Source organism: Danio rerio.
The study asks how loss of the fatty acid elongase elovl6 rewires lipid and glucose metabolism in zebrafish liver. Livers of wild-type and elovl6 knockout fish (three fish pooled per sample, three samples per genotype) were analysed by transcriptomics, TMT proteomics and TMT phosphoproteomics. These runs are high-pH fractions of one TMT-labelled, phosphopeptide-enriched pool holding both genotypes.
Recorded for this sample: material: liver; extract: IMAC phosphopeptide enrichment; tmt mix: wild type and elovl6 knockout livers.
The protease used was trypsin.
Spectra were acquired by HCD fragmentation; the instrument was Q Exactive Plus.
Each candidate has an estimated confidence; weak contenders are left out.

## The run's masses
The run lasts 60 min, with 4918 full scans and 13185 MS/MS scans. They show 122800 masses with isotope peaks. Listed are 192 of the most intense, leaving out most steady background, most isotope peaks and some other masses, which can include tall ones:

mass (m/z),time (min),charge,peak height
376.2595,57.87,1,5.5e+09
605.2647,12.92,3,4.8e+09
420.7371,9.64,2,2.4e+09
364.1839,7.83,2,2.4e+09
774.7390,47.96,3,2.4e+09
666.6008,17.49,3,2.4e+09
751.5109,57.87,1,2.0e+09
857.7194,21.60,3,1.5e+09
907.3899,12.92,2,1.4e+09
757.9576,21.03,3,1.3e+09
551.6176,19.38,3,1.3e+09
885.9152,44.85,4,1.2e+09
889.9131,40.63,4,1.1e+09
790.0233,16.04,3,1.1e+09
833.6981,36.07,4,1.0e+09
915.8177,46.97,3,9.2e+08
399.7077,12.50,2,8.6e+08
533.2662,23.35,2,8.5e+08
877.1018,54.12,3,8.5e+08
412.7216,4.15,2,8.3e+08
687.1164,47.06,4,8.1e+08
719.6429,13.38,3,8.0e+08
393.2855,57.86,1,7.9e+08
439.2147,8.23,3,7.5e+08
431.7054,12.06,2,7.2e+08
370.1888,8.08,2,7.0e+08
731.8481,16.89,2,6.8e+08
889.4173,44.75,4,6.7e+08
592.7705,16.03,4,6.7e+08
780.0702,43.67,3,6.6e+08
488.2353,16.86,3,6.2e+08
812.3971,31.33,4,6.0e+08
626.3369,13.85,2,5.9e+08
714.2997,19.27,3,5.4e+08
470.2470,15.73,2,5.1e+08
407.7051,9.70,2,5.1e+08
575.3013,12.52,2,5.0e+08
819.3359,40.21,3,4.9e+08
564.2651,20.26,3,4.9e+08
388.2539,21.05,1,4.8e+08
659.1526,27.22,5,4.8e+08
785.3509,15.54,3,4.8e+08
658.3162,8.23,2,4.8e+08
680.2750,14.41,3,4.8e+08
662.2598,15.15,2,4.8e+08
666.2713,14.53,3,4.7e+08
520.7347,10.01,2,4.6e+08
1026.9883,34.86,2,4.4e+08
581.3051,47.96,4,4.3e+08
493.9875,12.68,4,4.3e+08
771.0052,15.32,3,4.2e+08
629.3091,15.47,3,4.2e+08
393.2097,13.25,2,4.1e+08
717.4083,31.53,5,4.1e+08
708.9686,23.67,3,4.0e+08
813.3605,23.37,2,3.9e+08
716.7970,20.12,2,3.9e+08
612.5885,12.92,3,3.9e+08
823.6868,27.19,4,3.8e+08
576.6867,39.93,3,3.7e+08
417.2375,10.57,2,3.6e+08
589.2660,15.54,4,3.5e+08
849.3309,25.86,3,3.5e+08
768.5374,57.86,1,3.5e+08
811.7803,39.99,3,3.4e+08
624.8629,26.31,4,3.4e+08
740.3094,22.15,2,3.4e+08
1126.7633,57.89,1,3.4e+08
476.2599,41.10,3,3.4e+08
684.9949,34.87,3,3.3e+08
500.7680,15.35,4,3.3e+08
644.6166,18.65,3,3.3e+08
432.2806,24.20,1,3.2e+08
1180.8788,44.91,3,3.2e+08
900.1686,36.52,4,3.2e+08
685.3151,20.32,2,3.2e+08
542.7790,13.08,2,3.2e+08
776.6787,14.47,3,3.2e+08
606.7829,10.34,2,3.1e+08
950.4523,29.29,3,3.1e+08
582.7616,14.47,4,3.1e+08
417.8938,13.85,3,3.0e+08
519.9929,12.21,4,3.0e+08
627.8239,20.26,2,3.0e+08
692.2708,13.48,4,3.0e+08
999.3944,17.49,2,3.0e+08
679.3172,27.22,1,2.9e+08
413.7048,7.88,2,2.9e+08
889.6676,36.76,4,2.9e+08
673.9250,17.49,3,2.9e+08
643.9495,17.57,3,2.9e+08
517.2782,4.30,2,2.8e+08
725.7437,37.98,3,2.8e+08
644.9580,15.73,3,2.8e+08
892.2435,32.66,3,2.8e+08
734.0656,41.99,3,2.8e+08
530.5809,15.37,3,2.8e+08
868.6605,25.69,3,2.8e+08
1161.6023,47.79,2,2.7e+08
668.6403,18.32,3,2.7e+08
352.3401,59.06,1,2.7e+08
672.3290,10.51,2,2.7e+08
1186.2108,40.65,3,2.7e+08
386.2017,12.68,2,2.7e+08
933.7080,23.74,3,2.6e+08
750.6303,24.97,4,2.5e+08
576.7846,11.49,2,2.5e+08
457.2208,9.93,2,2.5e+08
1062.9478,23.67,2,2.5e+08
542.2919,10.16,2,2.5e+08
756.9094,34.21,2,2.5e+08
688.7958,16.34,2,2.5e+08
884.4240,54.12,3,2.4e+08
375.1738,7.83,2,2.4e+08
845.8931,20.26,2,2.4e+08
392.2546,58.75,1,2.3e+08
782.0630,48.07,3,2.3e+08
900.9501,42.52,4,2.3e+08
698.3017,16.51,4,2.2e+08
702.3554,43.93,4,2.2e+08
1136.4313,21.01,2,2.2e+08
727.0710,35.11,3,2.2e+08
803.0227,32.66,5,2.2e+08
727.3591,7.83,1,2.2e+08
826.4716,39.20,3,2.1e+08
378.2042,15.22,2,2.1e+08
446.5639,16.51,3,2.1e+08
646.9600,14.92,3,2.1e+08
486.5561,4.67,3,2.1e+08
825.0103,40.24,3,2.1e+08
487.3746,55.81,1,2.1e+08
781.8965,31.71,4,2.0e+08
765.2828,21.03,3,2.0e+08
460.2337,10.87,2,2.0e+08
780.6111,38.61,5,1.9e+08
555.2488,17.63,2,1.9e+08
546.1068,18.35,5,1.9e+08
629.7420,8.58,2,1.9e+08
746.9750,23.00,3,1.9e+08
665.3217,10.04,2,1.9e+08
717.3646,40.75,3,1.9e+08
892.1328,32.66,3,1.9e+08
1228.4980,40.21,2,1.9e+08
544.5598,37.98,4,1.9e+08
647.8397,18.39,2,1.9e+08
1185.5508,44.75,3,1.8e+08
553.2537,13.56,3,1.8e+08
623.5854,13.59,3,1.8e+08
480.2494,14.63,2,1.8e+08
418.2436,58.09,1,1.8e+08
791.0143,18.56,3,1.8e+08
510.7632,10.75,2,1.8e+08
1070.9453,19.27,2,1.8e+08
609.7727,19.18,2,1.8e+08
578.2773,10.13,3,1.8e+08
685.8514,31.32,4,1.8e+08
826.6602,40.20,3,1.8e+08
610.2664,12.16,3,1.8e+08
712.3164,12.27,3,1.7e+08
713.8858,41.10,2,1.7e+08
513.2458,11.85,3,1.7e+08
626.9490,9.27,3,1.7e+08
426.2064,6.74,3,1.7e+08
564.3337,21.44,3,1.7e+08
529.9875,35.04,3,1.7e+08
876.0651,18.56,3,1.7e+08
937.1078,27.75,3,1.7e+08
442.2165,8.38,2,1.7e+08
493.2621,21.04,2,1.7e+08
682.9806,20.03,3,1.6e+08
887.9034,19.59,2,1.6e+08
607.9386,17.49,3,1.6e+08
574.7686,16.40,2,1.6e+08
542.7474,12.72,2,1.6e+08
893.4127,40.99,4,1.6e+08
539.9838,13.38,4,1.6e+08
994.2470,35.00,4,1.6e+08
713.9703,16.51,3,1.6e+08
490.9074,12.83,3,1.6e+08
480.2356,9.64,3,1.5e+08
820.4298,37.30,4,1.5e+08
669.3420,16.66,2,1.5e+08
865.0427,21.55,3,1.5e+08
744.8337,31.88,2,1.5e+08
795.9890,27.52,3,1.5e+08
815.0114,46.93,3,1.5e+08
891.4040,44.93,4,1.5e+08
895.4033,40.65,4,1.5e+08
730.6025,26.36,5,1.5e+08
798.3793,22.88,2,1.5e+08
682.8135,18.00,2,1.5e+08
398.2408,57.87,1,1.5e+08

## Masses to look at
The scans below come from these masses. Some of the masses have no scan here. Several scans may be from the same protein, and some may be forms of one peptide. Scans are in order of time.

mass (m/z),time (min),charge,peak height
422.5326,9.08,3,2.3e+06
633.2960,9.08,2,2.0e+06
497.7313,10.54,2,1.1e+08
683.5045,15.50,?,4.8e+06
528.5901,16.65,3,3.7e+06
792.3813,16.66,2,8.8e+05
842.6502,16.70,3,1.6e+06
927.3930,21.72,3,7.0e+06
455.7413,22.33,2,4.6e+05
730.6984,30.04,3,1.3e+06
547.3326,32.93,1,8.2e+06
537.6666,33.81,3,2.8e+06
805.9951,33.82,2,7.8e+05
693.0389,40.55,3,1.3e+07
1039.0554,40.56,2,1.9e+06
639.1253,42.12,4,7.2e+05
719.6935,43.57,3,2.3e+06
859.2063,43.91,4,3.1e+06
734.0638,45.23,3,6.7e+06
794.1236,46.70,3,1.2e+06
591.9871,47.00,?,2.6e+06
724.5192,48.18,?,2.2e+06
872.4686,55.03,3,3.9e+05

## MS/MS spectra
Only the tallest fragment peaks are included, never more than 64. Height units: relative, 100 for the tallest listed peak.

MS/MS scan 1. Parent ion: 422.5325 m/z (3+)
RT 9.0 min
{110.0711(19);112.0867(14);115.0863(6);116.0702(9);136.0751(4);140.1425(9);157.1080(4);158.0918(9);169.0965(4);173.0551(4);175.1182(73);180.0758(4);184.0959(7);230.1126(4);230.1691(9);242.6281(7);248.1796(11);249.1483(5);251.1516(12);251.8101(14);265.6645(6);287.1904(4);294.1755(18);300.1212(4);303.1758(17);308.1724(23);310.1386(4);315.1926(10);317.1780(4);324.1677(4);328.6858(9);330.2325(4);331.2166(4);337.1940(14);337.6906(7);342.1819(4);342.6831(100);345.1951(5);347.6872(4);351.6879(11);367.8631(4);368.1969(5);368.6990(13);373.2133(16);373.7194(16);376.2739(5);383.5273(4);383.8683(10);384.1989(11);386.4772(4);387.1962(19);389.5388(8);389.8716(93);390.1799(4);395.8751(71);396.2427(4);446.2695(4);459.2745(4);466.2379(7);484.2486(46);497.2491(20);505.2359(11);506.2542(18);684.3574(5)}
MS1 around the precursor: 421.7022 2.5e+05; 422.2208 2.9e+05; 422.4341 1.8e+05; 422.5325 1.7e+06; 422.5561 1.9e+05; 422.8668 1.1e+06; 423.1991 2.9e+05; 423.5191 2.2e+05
Call: [+229.1629]-DRGGS[+79.9663]PPDR
Probability correct: 99%
Matched peaks: Imm-R-NH3 (112.0867); y1-H2O+ (157.1080); y1-NH3+ (158.0918); y1+ (175.1182); intact tag (230.1691); y4++ (242.6281); b2++ (251.1516); b4++ (308.1724); internal PPD (310.1386); b5-H3PO4++ (342.6831); b1+ (345.1951); y3+ (387.1962); prec-H3PO4+++ (389.8716); y4-H2O+ (466.2379); y4+ (484.2486); b8-H3PO4++ (497.2491); b5-H3PO4+ (684.3574)

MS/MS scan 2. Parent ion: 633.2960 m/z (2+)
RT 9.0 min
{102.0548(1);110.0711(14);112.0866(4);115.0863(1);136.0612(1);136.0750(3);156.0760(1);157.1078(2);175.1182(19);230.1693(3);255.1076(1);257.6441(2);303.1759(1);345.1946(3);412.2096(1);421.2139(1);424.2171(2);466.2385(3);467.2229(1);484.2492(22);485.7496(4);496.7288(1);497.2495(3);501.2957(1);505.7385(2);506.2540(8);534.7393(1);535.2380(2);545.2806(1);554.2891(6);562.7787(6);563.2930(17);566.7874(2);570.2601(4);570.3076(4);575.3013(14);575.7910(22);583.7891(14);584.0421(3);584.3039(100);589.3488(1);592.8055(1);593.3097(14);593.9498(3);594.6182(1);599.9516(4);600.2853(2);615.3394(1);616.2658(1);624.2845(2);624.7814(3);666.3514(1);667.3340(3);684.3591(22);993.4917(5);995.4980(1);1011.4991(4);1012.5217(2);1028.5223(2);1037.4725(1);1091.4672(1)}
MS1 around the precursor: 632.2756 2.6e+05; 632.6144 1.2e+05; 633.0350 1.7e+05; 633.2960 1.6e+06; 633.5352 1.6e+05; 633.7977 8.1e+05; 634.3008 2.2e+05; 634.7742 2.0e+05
Same neutral mass as scan 1, in a different charge state and at about the same time. Recurring here: that scan's b1+, y1+ and y4+.
Call: [+229.1629]-DRGGS[+79.9663]PPDR
Probability correct: 99%
Matched peaks: Imm-R-NH3 (112.0866); y1-H2O+ (157.1078); y1+ (175.1182); intact tag (230.1693); b1+ (345.1946); y8-H3PO4++ (412.2096); y4-H2O+ (466.2385); y4-NH3+ (467.2229); y4+ (484.2492); b8-H3PO4++ (497.2495); b2+ (501.2957); prec-H3PO4++ (584.3039); b4+ (615.3394); prec-H2O++ (624.2845); prec-NH3++ (624.7814); b5-H3PO4+ (684.3591); b8-H3PO4+ (993.4917); b8+ (1091.4672)

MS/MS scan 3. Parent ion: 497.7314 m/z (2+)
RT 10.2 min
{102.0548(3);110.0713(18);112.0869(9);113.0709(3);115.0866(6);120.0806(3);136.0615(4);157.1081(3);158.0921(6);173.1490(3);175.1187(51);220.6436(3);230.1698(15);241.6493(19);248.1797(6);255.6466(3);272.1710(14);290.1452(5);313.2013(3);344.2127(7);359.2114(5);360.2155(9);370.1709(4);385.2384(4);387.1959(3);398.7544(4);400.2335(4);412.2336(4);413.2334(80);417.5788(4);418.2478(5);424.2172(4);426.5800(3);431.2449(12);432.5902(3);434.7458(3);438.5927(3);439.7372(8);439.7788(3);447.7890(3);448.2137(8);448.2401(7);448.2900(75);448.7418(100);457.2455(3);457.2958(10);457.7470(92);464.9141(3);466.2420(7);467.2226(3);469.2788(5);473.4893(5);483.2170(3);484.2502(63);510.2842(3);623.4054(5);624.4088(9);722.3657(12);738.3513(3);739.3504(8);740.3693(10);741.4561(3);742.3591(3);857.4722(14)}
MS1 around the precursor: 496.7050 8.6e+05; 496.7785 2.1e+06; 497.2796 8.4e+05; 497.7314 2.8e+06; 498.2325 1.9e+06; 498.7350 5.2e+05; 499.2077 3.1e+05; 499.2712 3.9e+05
Compared with scan 1, the neutral mass is about 271.13 Da lighter. Shared peaks include scan 1's y1+, y3+ and y4+.
Call: [+229.1629]-GGS[+79.9663]PPDR
Probability correct: 90%
Matched peaks: Imm-R-NH3 (112.0869); y1-H2O+ (157.1081); y1-NH3+ (158.0921); y1+ (175.1187); intact tag (230.1698); y2+ (290.1452); b2+ (344.2127); y3-NH3+ (370.1709); y3+ (387.1959); b3-H3PO4+ (413.2334); prec-H3PO4++ (448.7418); y4-H2O+ (466.2420); y4-NH3+ (467.2226); a3+ (483.2170); y4+ (484.2502); b4-H3PO4+ (510.2842); b6-H3PO4+ (722.3657)

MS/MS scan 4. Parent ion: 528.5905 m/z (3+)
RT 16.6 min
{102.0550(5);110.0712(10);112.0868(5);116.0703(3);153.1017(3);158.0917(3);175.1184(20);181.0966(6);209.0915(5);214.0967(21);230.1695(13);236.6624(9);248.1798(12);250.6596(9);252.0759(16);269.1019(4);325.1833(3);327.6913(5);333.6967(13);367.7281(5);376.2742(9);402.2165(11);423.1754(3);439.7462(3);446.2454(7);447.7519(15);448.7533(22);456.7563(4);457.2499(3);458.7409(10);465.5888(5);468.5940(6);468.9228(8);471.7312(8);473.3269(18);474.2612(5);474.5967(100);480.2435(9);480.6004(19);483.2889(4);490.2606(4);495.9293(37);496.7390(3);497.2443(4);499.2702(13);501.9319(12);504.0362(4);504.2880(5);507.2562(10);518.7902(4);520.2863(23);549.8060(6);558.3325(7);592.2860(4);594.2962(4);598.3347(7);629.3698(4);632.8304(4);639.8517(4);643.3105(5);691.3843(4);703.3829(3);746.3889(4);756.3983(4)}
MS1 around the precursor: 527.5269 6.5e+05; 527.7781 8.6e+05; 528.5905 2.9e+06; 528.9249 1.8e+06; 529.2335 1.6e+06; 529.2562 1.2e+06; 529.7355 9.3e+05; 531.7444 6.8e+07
Call: [+229.1629]-RNPS[+79.9663]LDAAM[+15.9949]QR
Probability correct: 99%
Matched peaks: Imm-R-NH3 (112.0868); y1-NH3+ (158.0917); y1+ (175.1184); intact tag (230.1695); b2++ (250.6596); b4-H3PO4++ (333.6967); b6-H3PO4++ (447.7519); y4-CH4SO+ (457.2499); b2-NH3+ (483.2889); prec-H3PO4+++ (495.9293); b6++ (496.7390); b6++ isotope (497.2443); prec-CH4SO+++ (507.2562); b8-H3PO4++ (518.7902); y5+ (592.2860); y7-CH4SO+ (756.3983)

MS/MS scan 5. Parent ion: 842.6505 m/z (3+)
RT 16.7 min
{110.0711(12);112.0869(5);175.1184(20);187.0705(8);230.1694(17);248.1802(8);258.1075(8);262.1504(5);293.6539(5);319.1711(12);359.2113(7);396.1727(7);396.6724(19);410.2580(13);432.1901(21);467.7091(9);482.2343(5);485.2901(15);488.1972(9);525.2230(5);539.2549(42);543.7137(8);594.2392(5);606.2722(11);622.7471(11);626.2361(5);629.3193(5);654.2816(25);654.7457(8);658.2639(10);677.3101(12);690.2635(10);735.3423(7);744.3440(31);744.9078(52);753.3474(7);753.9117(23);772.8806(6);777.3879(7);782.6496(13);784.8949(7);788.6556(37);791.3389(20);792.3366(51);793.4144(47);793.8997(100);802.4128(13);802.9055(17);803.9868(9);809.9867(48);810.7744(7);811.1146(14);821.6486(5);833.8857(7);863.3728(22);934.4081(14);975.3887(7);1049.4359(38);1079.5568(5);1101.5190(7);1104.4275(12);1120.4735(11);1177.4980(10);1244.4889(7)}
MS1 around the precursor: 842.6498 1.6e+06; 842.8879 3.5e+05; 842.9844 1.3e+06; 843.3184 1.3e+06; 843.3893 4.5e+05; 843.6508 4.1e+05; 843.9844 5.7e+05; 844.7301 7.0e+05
Call: [+229.1629]-ESC[+57.0215]ADAADAGM[+15.9949]ES[+79.9663]DHN[+0.9840]GYGSR
Probability correct: 90%
Matched peaks: Imm-H (110.0711); Imm-R-NH3 (112.0869); y1+ (175.1184); internal AD (187.0705); intact tag (230.1694); internal ADA (258.1075); y2+ (262.1504); y3+ (319.1711); b1+ (359.2113); y7++ (396.1727); y4+ (482.2343); y9-H3PO4++ (488.1972); y5+ (539.2549); b3+ (606.2722); y11-H3PO4++ (626.2361); y6+ (654.2816); y12-H3PO4++ (654.7457); b4+ (677.3101); y13-H3PO4++ (690.2635); y7+ (791.3389); b5+ (792.3366); prec-H3PO4+++ (809.9867); b6+ (863.3728); b7+ (934.4081); y9-H3PO4+ (975.3887); b8+ (1049.4359); y10-H3PO4+ (1104.4275); b9+ (1120.4735); b10+ (1177.4980)

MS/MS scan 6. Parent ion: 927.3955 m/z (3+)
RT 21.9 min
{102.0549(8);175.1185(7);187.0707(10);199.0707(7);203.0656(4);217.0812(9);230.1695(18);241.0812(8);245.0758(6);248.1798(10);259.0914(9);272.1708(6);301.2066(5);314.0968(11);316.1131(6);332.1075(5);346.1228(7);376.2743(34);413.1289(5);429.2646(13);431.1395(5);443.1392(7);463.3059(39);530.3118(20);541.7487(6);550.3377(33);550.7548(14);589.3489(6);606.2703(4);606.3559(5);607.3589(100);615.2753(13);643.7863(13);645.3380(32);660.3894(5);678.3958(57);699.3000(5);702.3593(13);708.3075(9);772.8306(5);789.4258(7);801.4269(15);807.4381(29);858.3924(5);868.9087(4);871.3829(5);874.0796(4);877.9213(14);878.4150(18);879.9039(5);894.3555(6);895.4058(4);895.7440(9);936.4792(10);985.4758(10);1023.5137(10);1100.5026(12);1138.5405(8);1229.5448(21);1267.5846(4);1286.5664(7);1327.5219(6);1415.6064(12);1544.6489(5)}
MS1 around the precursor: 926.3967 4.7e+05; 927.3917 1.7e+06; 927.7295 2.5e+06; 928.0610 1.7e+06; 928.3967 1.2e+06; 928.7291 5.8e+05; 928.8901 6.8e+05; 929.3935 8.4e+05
Call: [+229.1629]-AQTN[+0.9840]GVS[+79.9663]DDEGEEDSEEAGSSK[+229.1629]
Probability correct: 90%
Matched peaks: Imm-E (102.0549); internal EG (187.0707); internal TN[+0.9840]-H2O (199.0707); internal DS (203.0656); internal TN[+0.9840] (217.0812); intact tag (230.1695); internal EE-H2O (241.0812); internal DE (245.0758); internal EE (259.0914); b1+ (301.2066); internal EDS-H2O (314.0968); internal EGE (316.1131); internal EDS (332.1075); internal SEE (346.1228); y1+ (376.2743); b2+ (429.2646); internal DEGE (431.1395); y2+ (463.3059); b3+ (530.3118); y3+ (550.3377); y4-H2O+ (589.3489); y4+ (607.3589); b4+ (645.3380); y5-H2O+ (660.3894); y5+ (678.3958); b5+ (702.3593); y6-H2O+ (789.4258); b6+ (801.4269); y6+ (807.4381); y7+ (936.4792); b8-H3PO4+ (985.4758); y8+ (1023.5137); b9-H3PO4+ (1100.5026); y9+ (1138.5405); b10-H3PO4+ (1229.5448); y10+ (1267.5846); b11-H3PO4+ (1286.5664); b10+ (1327.5219); b12-H3PO4+ (1415.6064); b13-H3PO4+ (1544.6489)

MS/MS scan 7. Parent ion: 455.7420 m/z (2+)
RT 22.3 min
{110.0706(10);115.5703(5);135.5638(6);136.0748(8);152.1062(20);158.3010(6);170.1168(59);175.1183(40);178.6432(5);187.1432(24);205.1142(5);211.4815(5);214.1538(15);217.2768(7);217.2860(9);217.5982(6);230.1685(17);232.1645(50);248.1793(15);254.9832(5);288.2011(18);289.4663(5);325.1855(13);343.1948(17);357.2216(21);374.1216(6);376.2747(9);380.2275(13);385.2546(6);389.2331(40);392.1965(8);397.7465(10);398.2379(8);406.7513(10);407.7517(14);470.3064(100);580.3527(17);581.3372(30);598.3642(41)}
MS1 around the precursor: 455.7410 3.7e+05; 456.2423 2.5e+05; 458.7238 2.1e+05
Call: no confident match

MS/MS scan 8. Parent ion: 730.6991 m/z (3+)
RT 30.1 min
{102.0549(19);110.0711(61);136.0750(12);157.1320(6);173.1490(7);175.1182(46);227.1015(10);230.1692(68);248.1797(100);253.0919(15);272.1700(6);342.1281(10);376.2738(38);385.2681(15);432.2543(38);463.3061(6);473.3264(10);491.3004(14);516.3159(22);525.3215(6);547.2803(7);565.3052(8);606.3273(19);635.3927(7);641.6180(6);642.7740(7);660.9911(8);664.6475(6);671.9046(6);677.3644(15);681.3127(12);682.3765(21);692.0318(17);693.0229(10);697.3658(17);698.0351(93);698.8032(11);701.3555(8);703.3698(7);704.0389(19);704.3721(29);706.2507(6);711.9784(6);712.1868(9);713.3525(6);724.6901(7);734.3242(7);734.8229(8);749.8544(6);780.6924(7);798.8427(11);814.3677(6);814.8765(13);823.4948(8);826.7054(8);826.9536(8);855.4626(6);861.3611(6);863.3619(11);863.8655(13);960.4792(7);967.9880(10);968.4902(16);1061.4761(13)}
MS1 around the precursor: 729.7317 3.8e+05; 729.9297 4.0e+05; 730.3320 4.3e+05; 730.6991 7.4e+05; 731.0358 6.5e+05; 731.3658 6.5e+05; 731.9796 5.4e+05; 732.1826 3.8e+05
Call: [+229.1629]-IK[+229.1629]S[+79.9663]FDSLNC[+57.0215]SSTHR
Probability correct: 45%
Matched peaks: Imm-H (110.0711); y1+ (175.1182); intact tag (230.1692); b3-H3PO4++ (385.2681); b5-H3PO4++ (516.3159); b5++ (565.3052); prec-H3PO4+++ (698.0351); prec-H2O+++ (724.6901); y7+ (861.3611); y9+ (1061.4761)

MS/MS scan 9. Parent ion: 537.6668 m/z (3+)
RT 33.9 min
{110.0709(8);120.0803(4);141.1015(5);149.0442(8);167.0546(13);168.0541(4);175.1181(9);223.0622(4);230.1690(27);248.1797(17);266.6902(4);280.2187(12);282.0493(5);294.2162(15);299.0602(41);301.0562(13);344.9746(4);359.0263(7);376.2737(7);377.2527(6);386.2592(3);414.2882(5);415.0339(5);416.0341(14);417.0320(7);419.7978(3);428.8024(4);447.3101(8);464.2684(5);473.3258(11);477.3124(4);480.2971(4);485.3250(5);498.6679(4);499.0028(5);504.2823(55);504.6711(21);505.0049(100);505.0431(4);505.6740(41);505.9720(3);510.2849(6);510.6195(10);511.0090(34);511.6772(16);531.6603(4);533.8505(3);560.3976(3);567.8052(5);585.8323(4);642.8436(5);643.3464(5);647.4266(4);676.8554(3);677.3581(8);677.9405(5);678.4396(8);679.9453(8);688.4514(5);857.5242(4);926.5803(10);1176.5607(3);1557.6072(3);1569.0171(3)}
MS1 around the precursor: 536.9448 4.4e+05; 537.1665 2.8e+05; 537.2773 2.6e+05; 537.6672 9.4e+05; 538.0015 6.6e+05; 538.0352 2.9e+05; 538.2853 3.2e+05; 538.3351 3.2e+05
Call: [+229.1629]-K[+229.1629]PS[+79.9663]ISLAK[+229.1629]
Probability correct: 98%
Matched peaks: intact tag (230.1690); b1++ (294.2162); y1+ (376.2737); b3-H3PO4++ (377.2527); y2+ (447.3101); b5-H3PO4++ (477.3124); prec-H3PO4+++ (505.0049); prec-H2O+++ (531.6603); b6-H3PO4++ (533.8505); y3+ (560.3976); y4+ (647.4266); y7-H3PO4+ (926.5803)

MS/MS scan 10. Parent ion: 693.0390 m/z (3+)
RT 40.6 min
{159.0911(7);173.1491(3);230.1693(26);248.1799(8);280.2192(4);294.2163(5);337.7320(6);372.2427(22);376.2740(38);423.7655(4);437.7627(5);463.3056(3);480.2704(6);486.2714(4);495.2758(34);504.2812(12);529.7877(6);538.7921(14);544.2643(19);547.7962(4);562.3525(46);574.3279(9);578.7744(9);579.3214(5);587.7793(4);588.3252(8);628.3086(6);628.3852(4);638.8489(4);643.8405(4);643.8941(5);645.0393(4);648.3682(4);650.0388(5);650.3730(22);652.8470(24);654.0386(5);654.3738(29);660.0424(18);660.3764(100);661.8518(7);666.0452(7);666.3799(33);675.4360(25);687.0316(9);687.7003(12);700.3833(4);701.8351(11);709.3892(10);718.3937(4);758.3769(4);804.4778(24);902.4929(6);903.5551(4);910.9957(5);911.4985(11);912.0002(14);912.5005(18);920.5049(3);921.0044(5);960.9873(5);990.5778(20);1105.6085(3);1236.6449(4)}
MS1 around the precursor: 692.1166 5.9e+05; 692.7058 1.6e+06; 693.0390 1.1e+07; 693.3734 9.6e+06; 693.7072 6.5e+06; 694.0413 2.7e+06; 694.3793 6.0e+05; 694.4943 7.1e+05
Call: [+229.1629]-K[+229.1629]SS[+79.9663]MDSVELWK[+229.1629]
Probability correct: 95%
Matched peaks: Imm-W (159.0911); intact tag (230.1693); b1++ (294.2163); b2++ (337.7320); b3-H3PO4++ (372.2427); y1+ (376.2740); b4-H3PO4++ (437.7627); b5-H3PO4++ (495.2758); b6-H3PO4++ (538.7921); b5++ (544.2643); y2+ (562.3525); b6-H2O++ (578.7744); b6++ (587.7793); b7-H3PO4++ (588.3252); b7-H2O++ (628.3086); b8-H3PO4++ (652.8470); prec-H3PO4+++ (660.3764); y3+ (675.4360); prec-H2O+++ (687.0316); b8++ (701.8351); b9-H3PO4++ (709.3892); b9++ (758.3769); y4+ (804.4778); y6+ (990.5778); y7+ (1105.6085); y8+ (1236.6449)

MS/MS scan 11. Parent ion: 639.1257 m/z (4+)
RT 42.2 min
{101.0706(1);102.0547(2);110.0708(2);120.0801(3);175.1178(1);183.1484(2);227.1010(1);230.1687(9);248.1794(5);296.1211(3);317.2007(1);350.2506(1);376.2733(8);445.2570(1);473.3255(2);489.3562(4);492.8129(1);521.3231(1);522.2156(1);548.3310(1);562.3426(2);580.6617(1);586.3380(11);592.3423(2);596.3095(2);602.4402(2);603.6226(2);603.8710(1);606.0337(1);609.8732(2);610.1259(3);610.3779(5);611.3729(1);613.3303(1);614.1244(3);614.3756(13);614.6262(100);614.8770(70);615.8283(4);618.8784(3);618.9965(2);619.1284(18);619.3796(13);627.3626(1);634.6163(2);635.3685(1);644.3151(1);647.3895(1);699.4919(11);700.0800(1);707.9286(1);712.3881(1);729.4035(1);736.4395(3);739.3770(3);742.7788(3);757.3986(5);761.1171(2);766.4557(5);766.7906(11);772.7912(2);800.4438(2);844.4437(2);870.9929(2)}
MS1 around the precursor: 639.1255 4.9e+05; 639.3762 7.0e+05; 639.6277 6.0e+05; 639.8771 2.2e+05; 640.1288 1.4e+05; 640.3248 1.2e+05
Call: [+229.1629]-SQLS[+79.9663]K[+229.1629]GPVTFRDPLLK[+229.1629]
Probability correct: 98%
Matched peaks: Imm-Q (101.0706); Imm-F (120.0801); intact tag (230.1687); b1+ (317.2007); y4++ (350.2506); y1+ (376.2733); b2+ (445.2570); y2+ (489.3562); b5-H3PO4++ (492.8129); b6-H3PO4++ (521.3231); b11+++ (580.6617); y3+ (602.4402); y8++ (609.8732); y12+++ (610.3779); prec-H3PO4++++ (614.6262); prec-H3PO4++++ isotope (614.8770); b12+++ (618.9965); b8-H3PO4++ (619.3796); b4-H3PO4+ (627.3626); prec-H2O++++ (634.6163); y4+ (699.4919); y10++ (707.9286); y11++ (736.4395)

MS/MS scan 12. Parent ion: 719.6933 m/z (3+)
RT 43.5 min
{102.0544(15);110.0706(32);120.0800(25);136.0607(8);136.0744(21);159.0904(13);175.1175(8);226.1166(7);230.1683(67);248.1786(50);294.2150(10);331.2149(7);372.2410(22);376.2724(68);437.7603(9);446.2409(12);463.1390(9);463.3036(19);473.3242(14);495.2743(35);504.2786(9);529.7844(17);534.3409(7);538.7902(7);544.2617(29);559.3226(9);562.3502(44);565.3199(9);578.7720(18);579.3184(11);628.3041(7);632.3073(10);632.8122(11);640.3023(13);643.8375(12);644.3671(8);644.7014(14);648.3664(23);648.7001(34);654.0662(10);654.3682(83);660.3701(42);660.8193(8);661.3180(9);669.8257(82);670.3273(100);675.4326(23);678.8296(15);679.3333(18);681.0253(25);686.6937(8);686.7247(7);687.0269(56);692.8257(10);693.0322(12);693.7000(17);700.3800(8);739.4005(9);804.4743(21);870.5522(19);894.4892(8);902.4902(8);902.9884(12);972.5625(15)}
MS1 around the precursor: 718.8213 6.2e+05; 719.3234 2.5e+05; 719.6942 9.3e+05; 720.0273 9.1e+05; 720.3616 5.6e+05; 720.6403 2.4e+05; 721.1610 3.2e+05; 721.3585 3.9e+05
Compared with scan 10, the neutral mass is about 79.96 Da heavier. The peaks in common include that scan's b1++, b5++, y1+, y2+, y3+ and y4+.
Call: [+229.1629]-K[+229.1629]SS[+79.9663]MDS[+79.9663]VELWK[+229.1629]
Probability correct: 75%
Not ruled out: [+229.1629]-K[+229.1629]S[+79.9663]SMDS[+79.9663]VELWK[+229.1629] (confidence 20%)
Matched peaks, assuming the first: Imm-E (102.0544); Imm-W (159.0904); intact tag (230.1683); b1++ (294.2150); b3-H3PO4++ (372.2410); y1+ (376.2724); b4-H3PO4++ (437.7603); b5-H3PO4++ (495.2743); b5++ (544.2617); y2+ (562.3502); b6-H3PO4++ (578.7720); b7-H3PO4++ (628.3041); y3+ (675.4326); prec-H3PO4+++ (687.0269); b8-H3PO4++ (692.8257); y4+ (804.4743); y6-H3PO4+ (972.5625)

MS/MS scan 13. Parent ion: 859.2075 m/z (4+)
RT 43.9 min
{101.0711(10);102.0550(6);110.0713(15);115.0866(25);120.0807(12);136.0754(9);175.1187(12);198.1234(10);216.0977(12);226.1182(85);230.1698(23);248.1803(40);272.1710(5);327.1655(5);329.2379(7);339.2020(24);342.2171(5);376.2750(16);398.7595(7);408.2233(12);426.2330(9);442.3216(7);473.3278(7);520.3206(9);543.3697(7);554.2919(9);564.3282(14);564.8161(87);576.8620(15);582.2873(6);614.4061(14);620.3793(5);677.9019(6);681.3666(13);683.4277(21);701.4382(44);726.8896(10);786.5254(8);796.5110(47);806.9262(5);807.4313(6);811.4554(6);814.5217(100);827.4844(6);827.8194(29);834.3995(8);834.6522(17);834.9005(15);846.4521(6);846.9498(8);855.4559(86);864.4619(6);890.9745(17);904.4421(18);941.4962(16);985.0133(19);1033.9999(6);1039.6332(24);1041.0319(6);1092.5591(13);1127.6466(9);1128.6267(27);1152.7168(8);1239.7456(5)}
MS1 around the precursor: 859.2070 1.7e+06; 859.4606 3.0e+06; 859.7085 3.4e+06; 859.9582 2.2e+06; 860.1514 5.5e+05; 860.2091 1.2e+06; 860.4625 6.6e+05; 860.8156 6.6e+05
Call: [+229.1629]-VLTASLPQLSQSTAPSAASVS[+79.9663]PPPRPPGPASR
Probability correct: 70%
Not ruled out: [+229.1629]-VLTASLPQLSQSTAPS[+79.9663]AASVSPPPRPPGPASR (confidence 15%); [+229.1629]-VLTASLPQLSQSTAPSAAS[+79.9663]VSPPPRPPGPASR (confidence 10%)
Matched peaks, assuming the first: Imm-Q (101.0711); y1+ (175.1187); internal PQ-CO (198.1234); internal SQ (216.0977); internal PQ (226.1182); intact tag (230.1698); internal APSA (327.1655); b1+ (329.2379); internal LPQ (339.2020); internal SLPQ (426.2330); b2+ (442.3216); b3+ (543.3697); internal PQLSQ (554.2919); y11++ (564.8161); b4+ (614.4061); y7+ (681.3666); b5-H2O+ (683.4277); b5+ (701.4382); a6+ (786.5254); b6-H2O+ (796.5110); y17-H3PO4++ (806.9262); y17-H3PO4++ isotope (807.4313); b6+ (814.5217); y18-H3PO4++ (855.4559); y19-H3PO4++ (890.9745); y18++ (904.4421); y20-H3PO4++ (941.4962); y21-H3PO4++ (985.0133); y21++ (1033.9999); b8+ (1039.6332); y23-H3PO4++ (1092.5591); y11+ (1128.6267); b9+ (1152.7168); b10+ (1239.7456)

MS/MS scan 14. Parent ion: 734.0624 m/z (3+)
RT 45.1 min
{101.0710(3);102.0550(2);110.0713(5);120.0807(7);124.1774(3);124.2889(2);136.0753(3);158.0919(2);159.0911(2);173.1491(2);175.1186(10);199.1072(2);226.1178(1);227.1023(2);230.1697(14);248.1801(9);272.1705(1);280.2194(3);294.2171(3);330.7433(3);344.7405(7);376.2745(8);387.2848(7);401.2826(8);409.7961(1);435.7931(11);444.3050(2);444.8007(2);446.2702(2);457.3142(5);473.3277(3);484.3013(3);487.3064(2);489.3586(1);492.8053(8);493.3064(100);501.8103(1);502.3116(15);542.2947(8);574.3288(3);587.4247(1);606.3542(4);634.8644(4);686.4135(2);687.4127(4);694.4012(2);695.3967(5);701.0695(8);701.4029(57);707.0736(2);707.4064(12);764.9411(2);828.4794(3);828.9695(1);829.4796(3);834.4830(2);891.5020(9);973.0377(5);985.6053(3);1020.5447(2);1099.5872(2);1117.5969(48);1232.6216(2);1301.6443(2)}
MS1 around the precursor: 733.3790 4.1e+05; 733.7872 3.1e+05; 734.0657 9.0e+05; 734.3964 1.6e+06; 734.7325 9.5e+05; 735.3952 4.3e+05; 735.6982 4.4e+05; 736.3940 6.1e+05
Call: [+229.1629]-K[+229.1629]TLS[+79.9663]DPEGFLQASLR
Probability correct: 99%
Matched peaks: Imm-Q (101.0710); Imm-E (102.0550); Imm-F (120.0807); y1-NH3+ (158.0919); y1+ (175.1186); internal PE-CO (199.1072); internal PE (227.1023); intact tag (230.1697); b1++ (294.2171); b2++ (344.7405); b3++ (401.2826); b4-H3PO4++ (435.7931); y4+ (446.2702); b5-H3PO4++ (493.3064); b5++ (542.2947); y5+ (574.3288); b1+ (587.4247); b7-H3PO4++ (606.3542); b8-H3PO4++ (634.8644); y6+ (687.4127); prec-H3PO4+++ (701.4029); b10-H3PO4++ (764.9411); b11-H3PO4++ (828.9695); y7+ (834.4830); y8+ (891.5020); b5-H3PO4+ (985.6053); y9+ (1020.5447); y10-H2O+ (1099.5872); y10+ (1117.5969); y11+ (1232.6216); y12-H3PO4+ (1301.6443)

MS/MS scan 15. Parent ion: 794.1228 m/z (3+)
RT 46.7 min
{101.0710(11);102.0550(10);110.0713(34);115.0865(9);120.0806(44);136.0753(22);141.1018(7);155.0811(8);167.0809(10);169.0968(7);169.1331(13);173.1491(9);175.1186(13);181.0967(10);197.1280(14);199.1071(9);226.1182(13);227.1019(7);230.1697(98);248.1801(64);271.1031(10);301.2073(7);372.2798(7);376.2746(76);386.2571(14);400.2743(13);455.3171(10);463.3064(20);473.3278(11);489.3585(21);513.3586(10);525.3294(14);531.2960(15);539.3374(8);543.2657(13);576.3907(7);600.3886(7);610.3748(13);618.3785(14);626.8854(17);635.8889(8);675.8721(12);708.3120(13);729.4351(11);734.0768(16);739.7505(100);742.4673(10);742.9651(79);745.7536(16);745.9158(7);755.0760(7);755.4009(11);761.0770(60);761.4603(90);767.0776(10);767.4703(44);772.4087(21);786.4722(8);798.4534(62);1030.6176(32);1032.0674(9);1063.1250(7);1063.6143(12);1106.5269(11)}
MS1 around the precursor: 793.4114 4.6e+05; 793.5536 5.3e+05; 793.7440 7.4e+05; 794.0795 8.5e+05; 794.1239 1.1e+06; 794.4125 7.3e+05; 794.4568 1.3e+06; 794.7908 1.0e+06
Call: [+229.1629]-GILSES[+79.9663]PK[+229.1629]PMLAEIK[+229.1629]
Probability correct: 95%
Matched peaks: Imm-E (102.0550); intact tag (230.1697); a2+ (372.2798); y1+ (376.2746); b2+ (400.2743); y2+ (489.3585); b3+ (513.3586); b4+ (600.3886); b8-H3PO4++ (626.8854); b8++ (675.8721); b5+ (729.4351); y9++ (742.9651); prec-H3PO4+++ (761.4603); b6-H3PO4+ (798.4534); y7+ (1030.6176)

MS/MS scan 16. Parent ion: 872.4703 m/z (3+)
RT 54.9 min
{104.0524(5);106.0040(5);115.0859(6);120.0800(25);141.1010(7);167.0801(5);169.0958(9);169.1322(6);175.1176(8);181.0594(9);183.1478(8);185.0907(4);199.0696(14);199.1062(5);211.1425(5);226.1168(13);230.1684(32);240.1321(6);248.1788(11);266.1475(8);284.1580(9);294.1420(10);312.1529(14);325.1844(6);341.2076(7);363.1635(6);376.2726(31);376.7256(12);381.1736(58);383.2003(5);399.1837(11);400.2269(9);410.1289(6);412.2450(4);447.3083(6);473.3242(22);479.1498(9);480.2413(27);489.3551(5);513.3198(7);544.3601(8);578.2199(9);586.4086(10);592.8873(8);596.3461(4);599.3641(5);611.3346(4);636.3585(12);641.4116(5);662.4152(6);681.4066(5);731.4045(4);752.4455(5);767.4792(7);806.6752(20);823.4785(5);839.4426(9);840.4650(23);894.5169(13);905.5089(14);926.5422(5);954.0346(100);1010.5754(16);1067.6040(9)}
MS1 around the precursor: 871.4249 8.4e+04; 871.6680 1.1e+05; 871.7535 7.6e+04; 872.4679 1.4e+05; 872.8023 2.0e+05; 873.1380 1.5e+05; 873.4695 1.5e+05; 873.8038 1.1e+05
Call: [+42.0106]-SS[+79.9663]LSVLPPEC[+57.0215]LLK[+229.1629]PFPVPQR
Probability correct: 60%
Not ruled out: [+42.0106]-S[+79.9663]SLSVLPPEC[+57.0215]LLK[+229.1629]PFPVPQR (confidence 35%)
Matched peaks, assuming the first: Imm-F (120.0800); y1+ (175.1176); b2-H3PO4+ (199.0696); intact tag (230.1684); b3-H3PO4+ (312.1529); internal VPQ (325.1844); y3-NH3+ (383.2003); b4-H3PO4+ (399.1837); y3+ (400.2269); b3+ (410.1289); b4-H2O+ (479.1498); b5-H2O+ (578.2199); y5+ (596.3461); y8++ (599.3641); b6-H3PO4+ (611.3346); y7+ (840.4650); y13++ (905.5089); y14++ (954.0346); y15++ (1010.5754)

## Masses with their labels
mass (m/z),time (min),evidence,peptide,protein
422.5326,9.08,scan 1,[+229.1629]-DRGGS[+79.9663]PPDR,arglu1a
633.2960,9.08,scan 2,[+229.1629]-DRGGS[+79.9663]PPDR,arglu1a
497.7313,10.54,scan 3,[+229.1629]-GGS[+79.9663]PPDR,arglu1a
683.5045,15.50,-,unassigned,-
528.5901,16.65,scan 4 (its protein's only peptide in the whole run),[+229.1629]-RNPS[+79.9663]LDAAM[+15.9949]QR,si:ch73-138n13.1 (rests on one peptide)
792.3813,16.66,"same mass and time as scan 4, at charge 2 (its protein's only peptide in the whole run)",[+229.1629]-RNPS[+79.9663]LDAAM[+15.9949]QR,si:ch73-138n13.1 (rests on one peptide)
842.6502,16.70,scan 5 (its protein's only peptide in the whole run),[+229.1629]-ESC[+57.0215]ADAADAGM[+15.9949]ES[+79.9663]DHN[+0.9840]GYGSR,zgc:66101 (rests on one peptide)
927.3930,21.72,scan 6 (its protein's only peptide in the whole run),[+229.1629]-AQTN[+0.9840]GVS[+79.9663]DDEGEEDSEEAGSSK[+229.1629],usp11 (rests on one peptide)
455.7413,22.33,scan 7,unassigned,-
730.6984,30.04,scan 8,[+229.1629]-IK[+229.1629]S[+79.9663]FDSLNC[+57.0215]SSTHR (only a guess),"arhgef7b, if the peptide is right"
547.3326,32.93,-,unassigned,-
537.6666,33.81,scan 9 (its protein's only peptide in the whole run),[+229.1629]-K[+229.1629]PS[+79.9663]ISLAK[+229.1629],nde1 (rests on one peptide)
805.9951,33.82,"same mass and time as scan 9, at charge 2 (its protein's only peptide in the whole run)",[+229.1629]-K[+229.1629]PS[+79.9663]ISLAK[+229.1629],nde1 (rests on one peptide)
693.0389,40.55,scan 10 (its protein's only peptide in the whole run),[+229.1629]-K[+229.1629]SS[+79.9663]MDSVELWK[+229.1629],gpsm1b (rests on one peptide)
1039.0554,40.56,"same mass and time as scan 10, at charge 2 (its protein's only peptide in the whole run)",[+229.1629]-K[+229.1629]SS[+79.9663]MDSVELWK[+229.1629],gpsm1b (rests on one peptide)
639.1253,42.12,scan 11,[+229.1629]-SQLS[+79.9663]K[+229.1629]GPVTFRDPLLK[+229.1629],shank3a
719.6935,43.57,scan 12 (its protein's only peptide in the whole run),[+229.1629]-K[+229.1629]SS[+79.9663]MDS[+79.9663]VELWK[+229.1629] (site uncertain),gpsm1b (rests on one peptide)
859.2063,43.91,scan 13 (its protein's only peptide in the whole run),[+229.1629]-VLTASLPQLSQSTAPSAASVS[+79.9663]PPPRPPGPASR (site uncertain),kgd4 (rests on one peptide)
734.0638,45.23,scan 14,[+229.1629]-K[+229.1629]TLS[+79.9663]DPEGFLQASLR,arhgef7b
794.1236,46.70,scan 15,[+229.1629]-GILSES[+79.9663]PK[+229.1629]PMLAEIK[+229.1629],shank3a
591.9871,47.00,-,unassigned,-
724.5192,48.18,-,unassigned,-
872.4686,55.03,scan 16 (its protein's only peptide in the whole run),[+42.0106]-SS[+79.9663]LSVLPPEC[+57.0215]LLK[+229.1629]PFPVPQR (site uncertain),agxta (rests on one peptide)

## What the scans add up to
- Scans 1, 2 and 3: 2 peptides of Arginine and glutamate-rich protein 1-A (arglu1a, Q6P5L7). These scans cover residues 52-60 of its 251 residues.
- Scans 11 and 15: 2 peptides of SH3 and multiple ankyrin repeat domains protein 3 isoform X1 (shank3a, A0AC58HWG2). These scans cover residues 1425-1439 and 1658-1673 of its 1952 residues.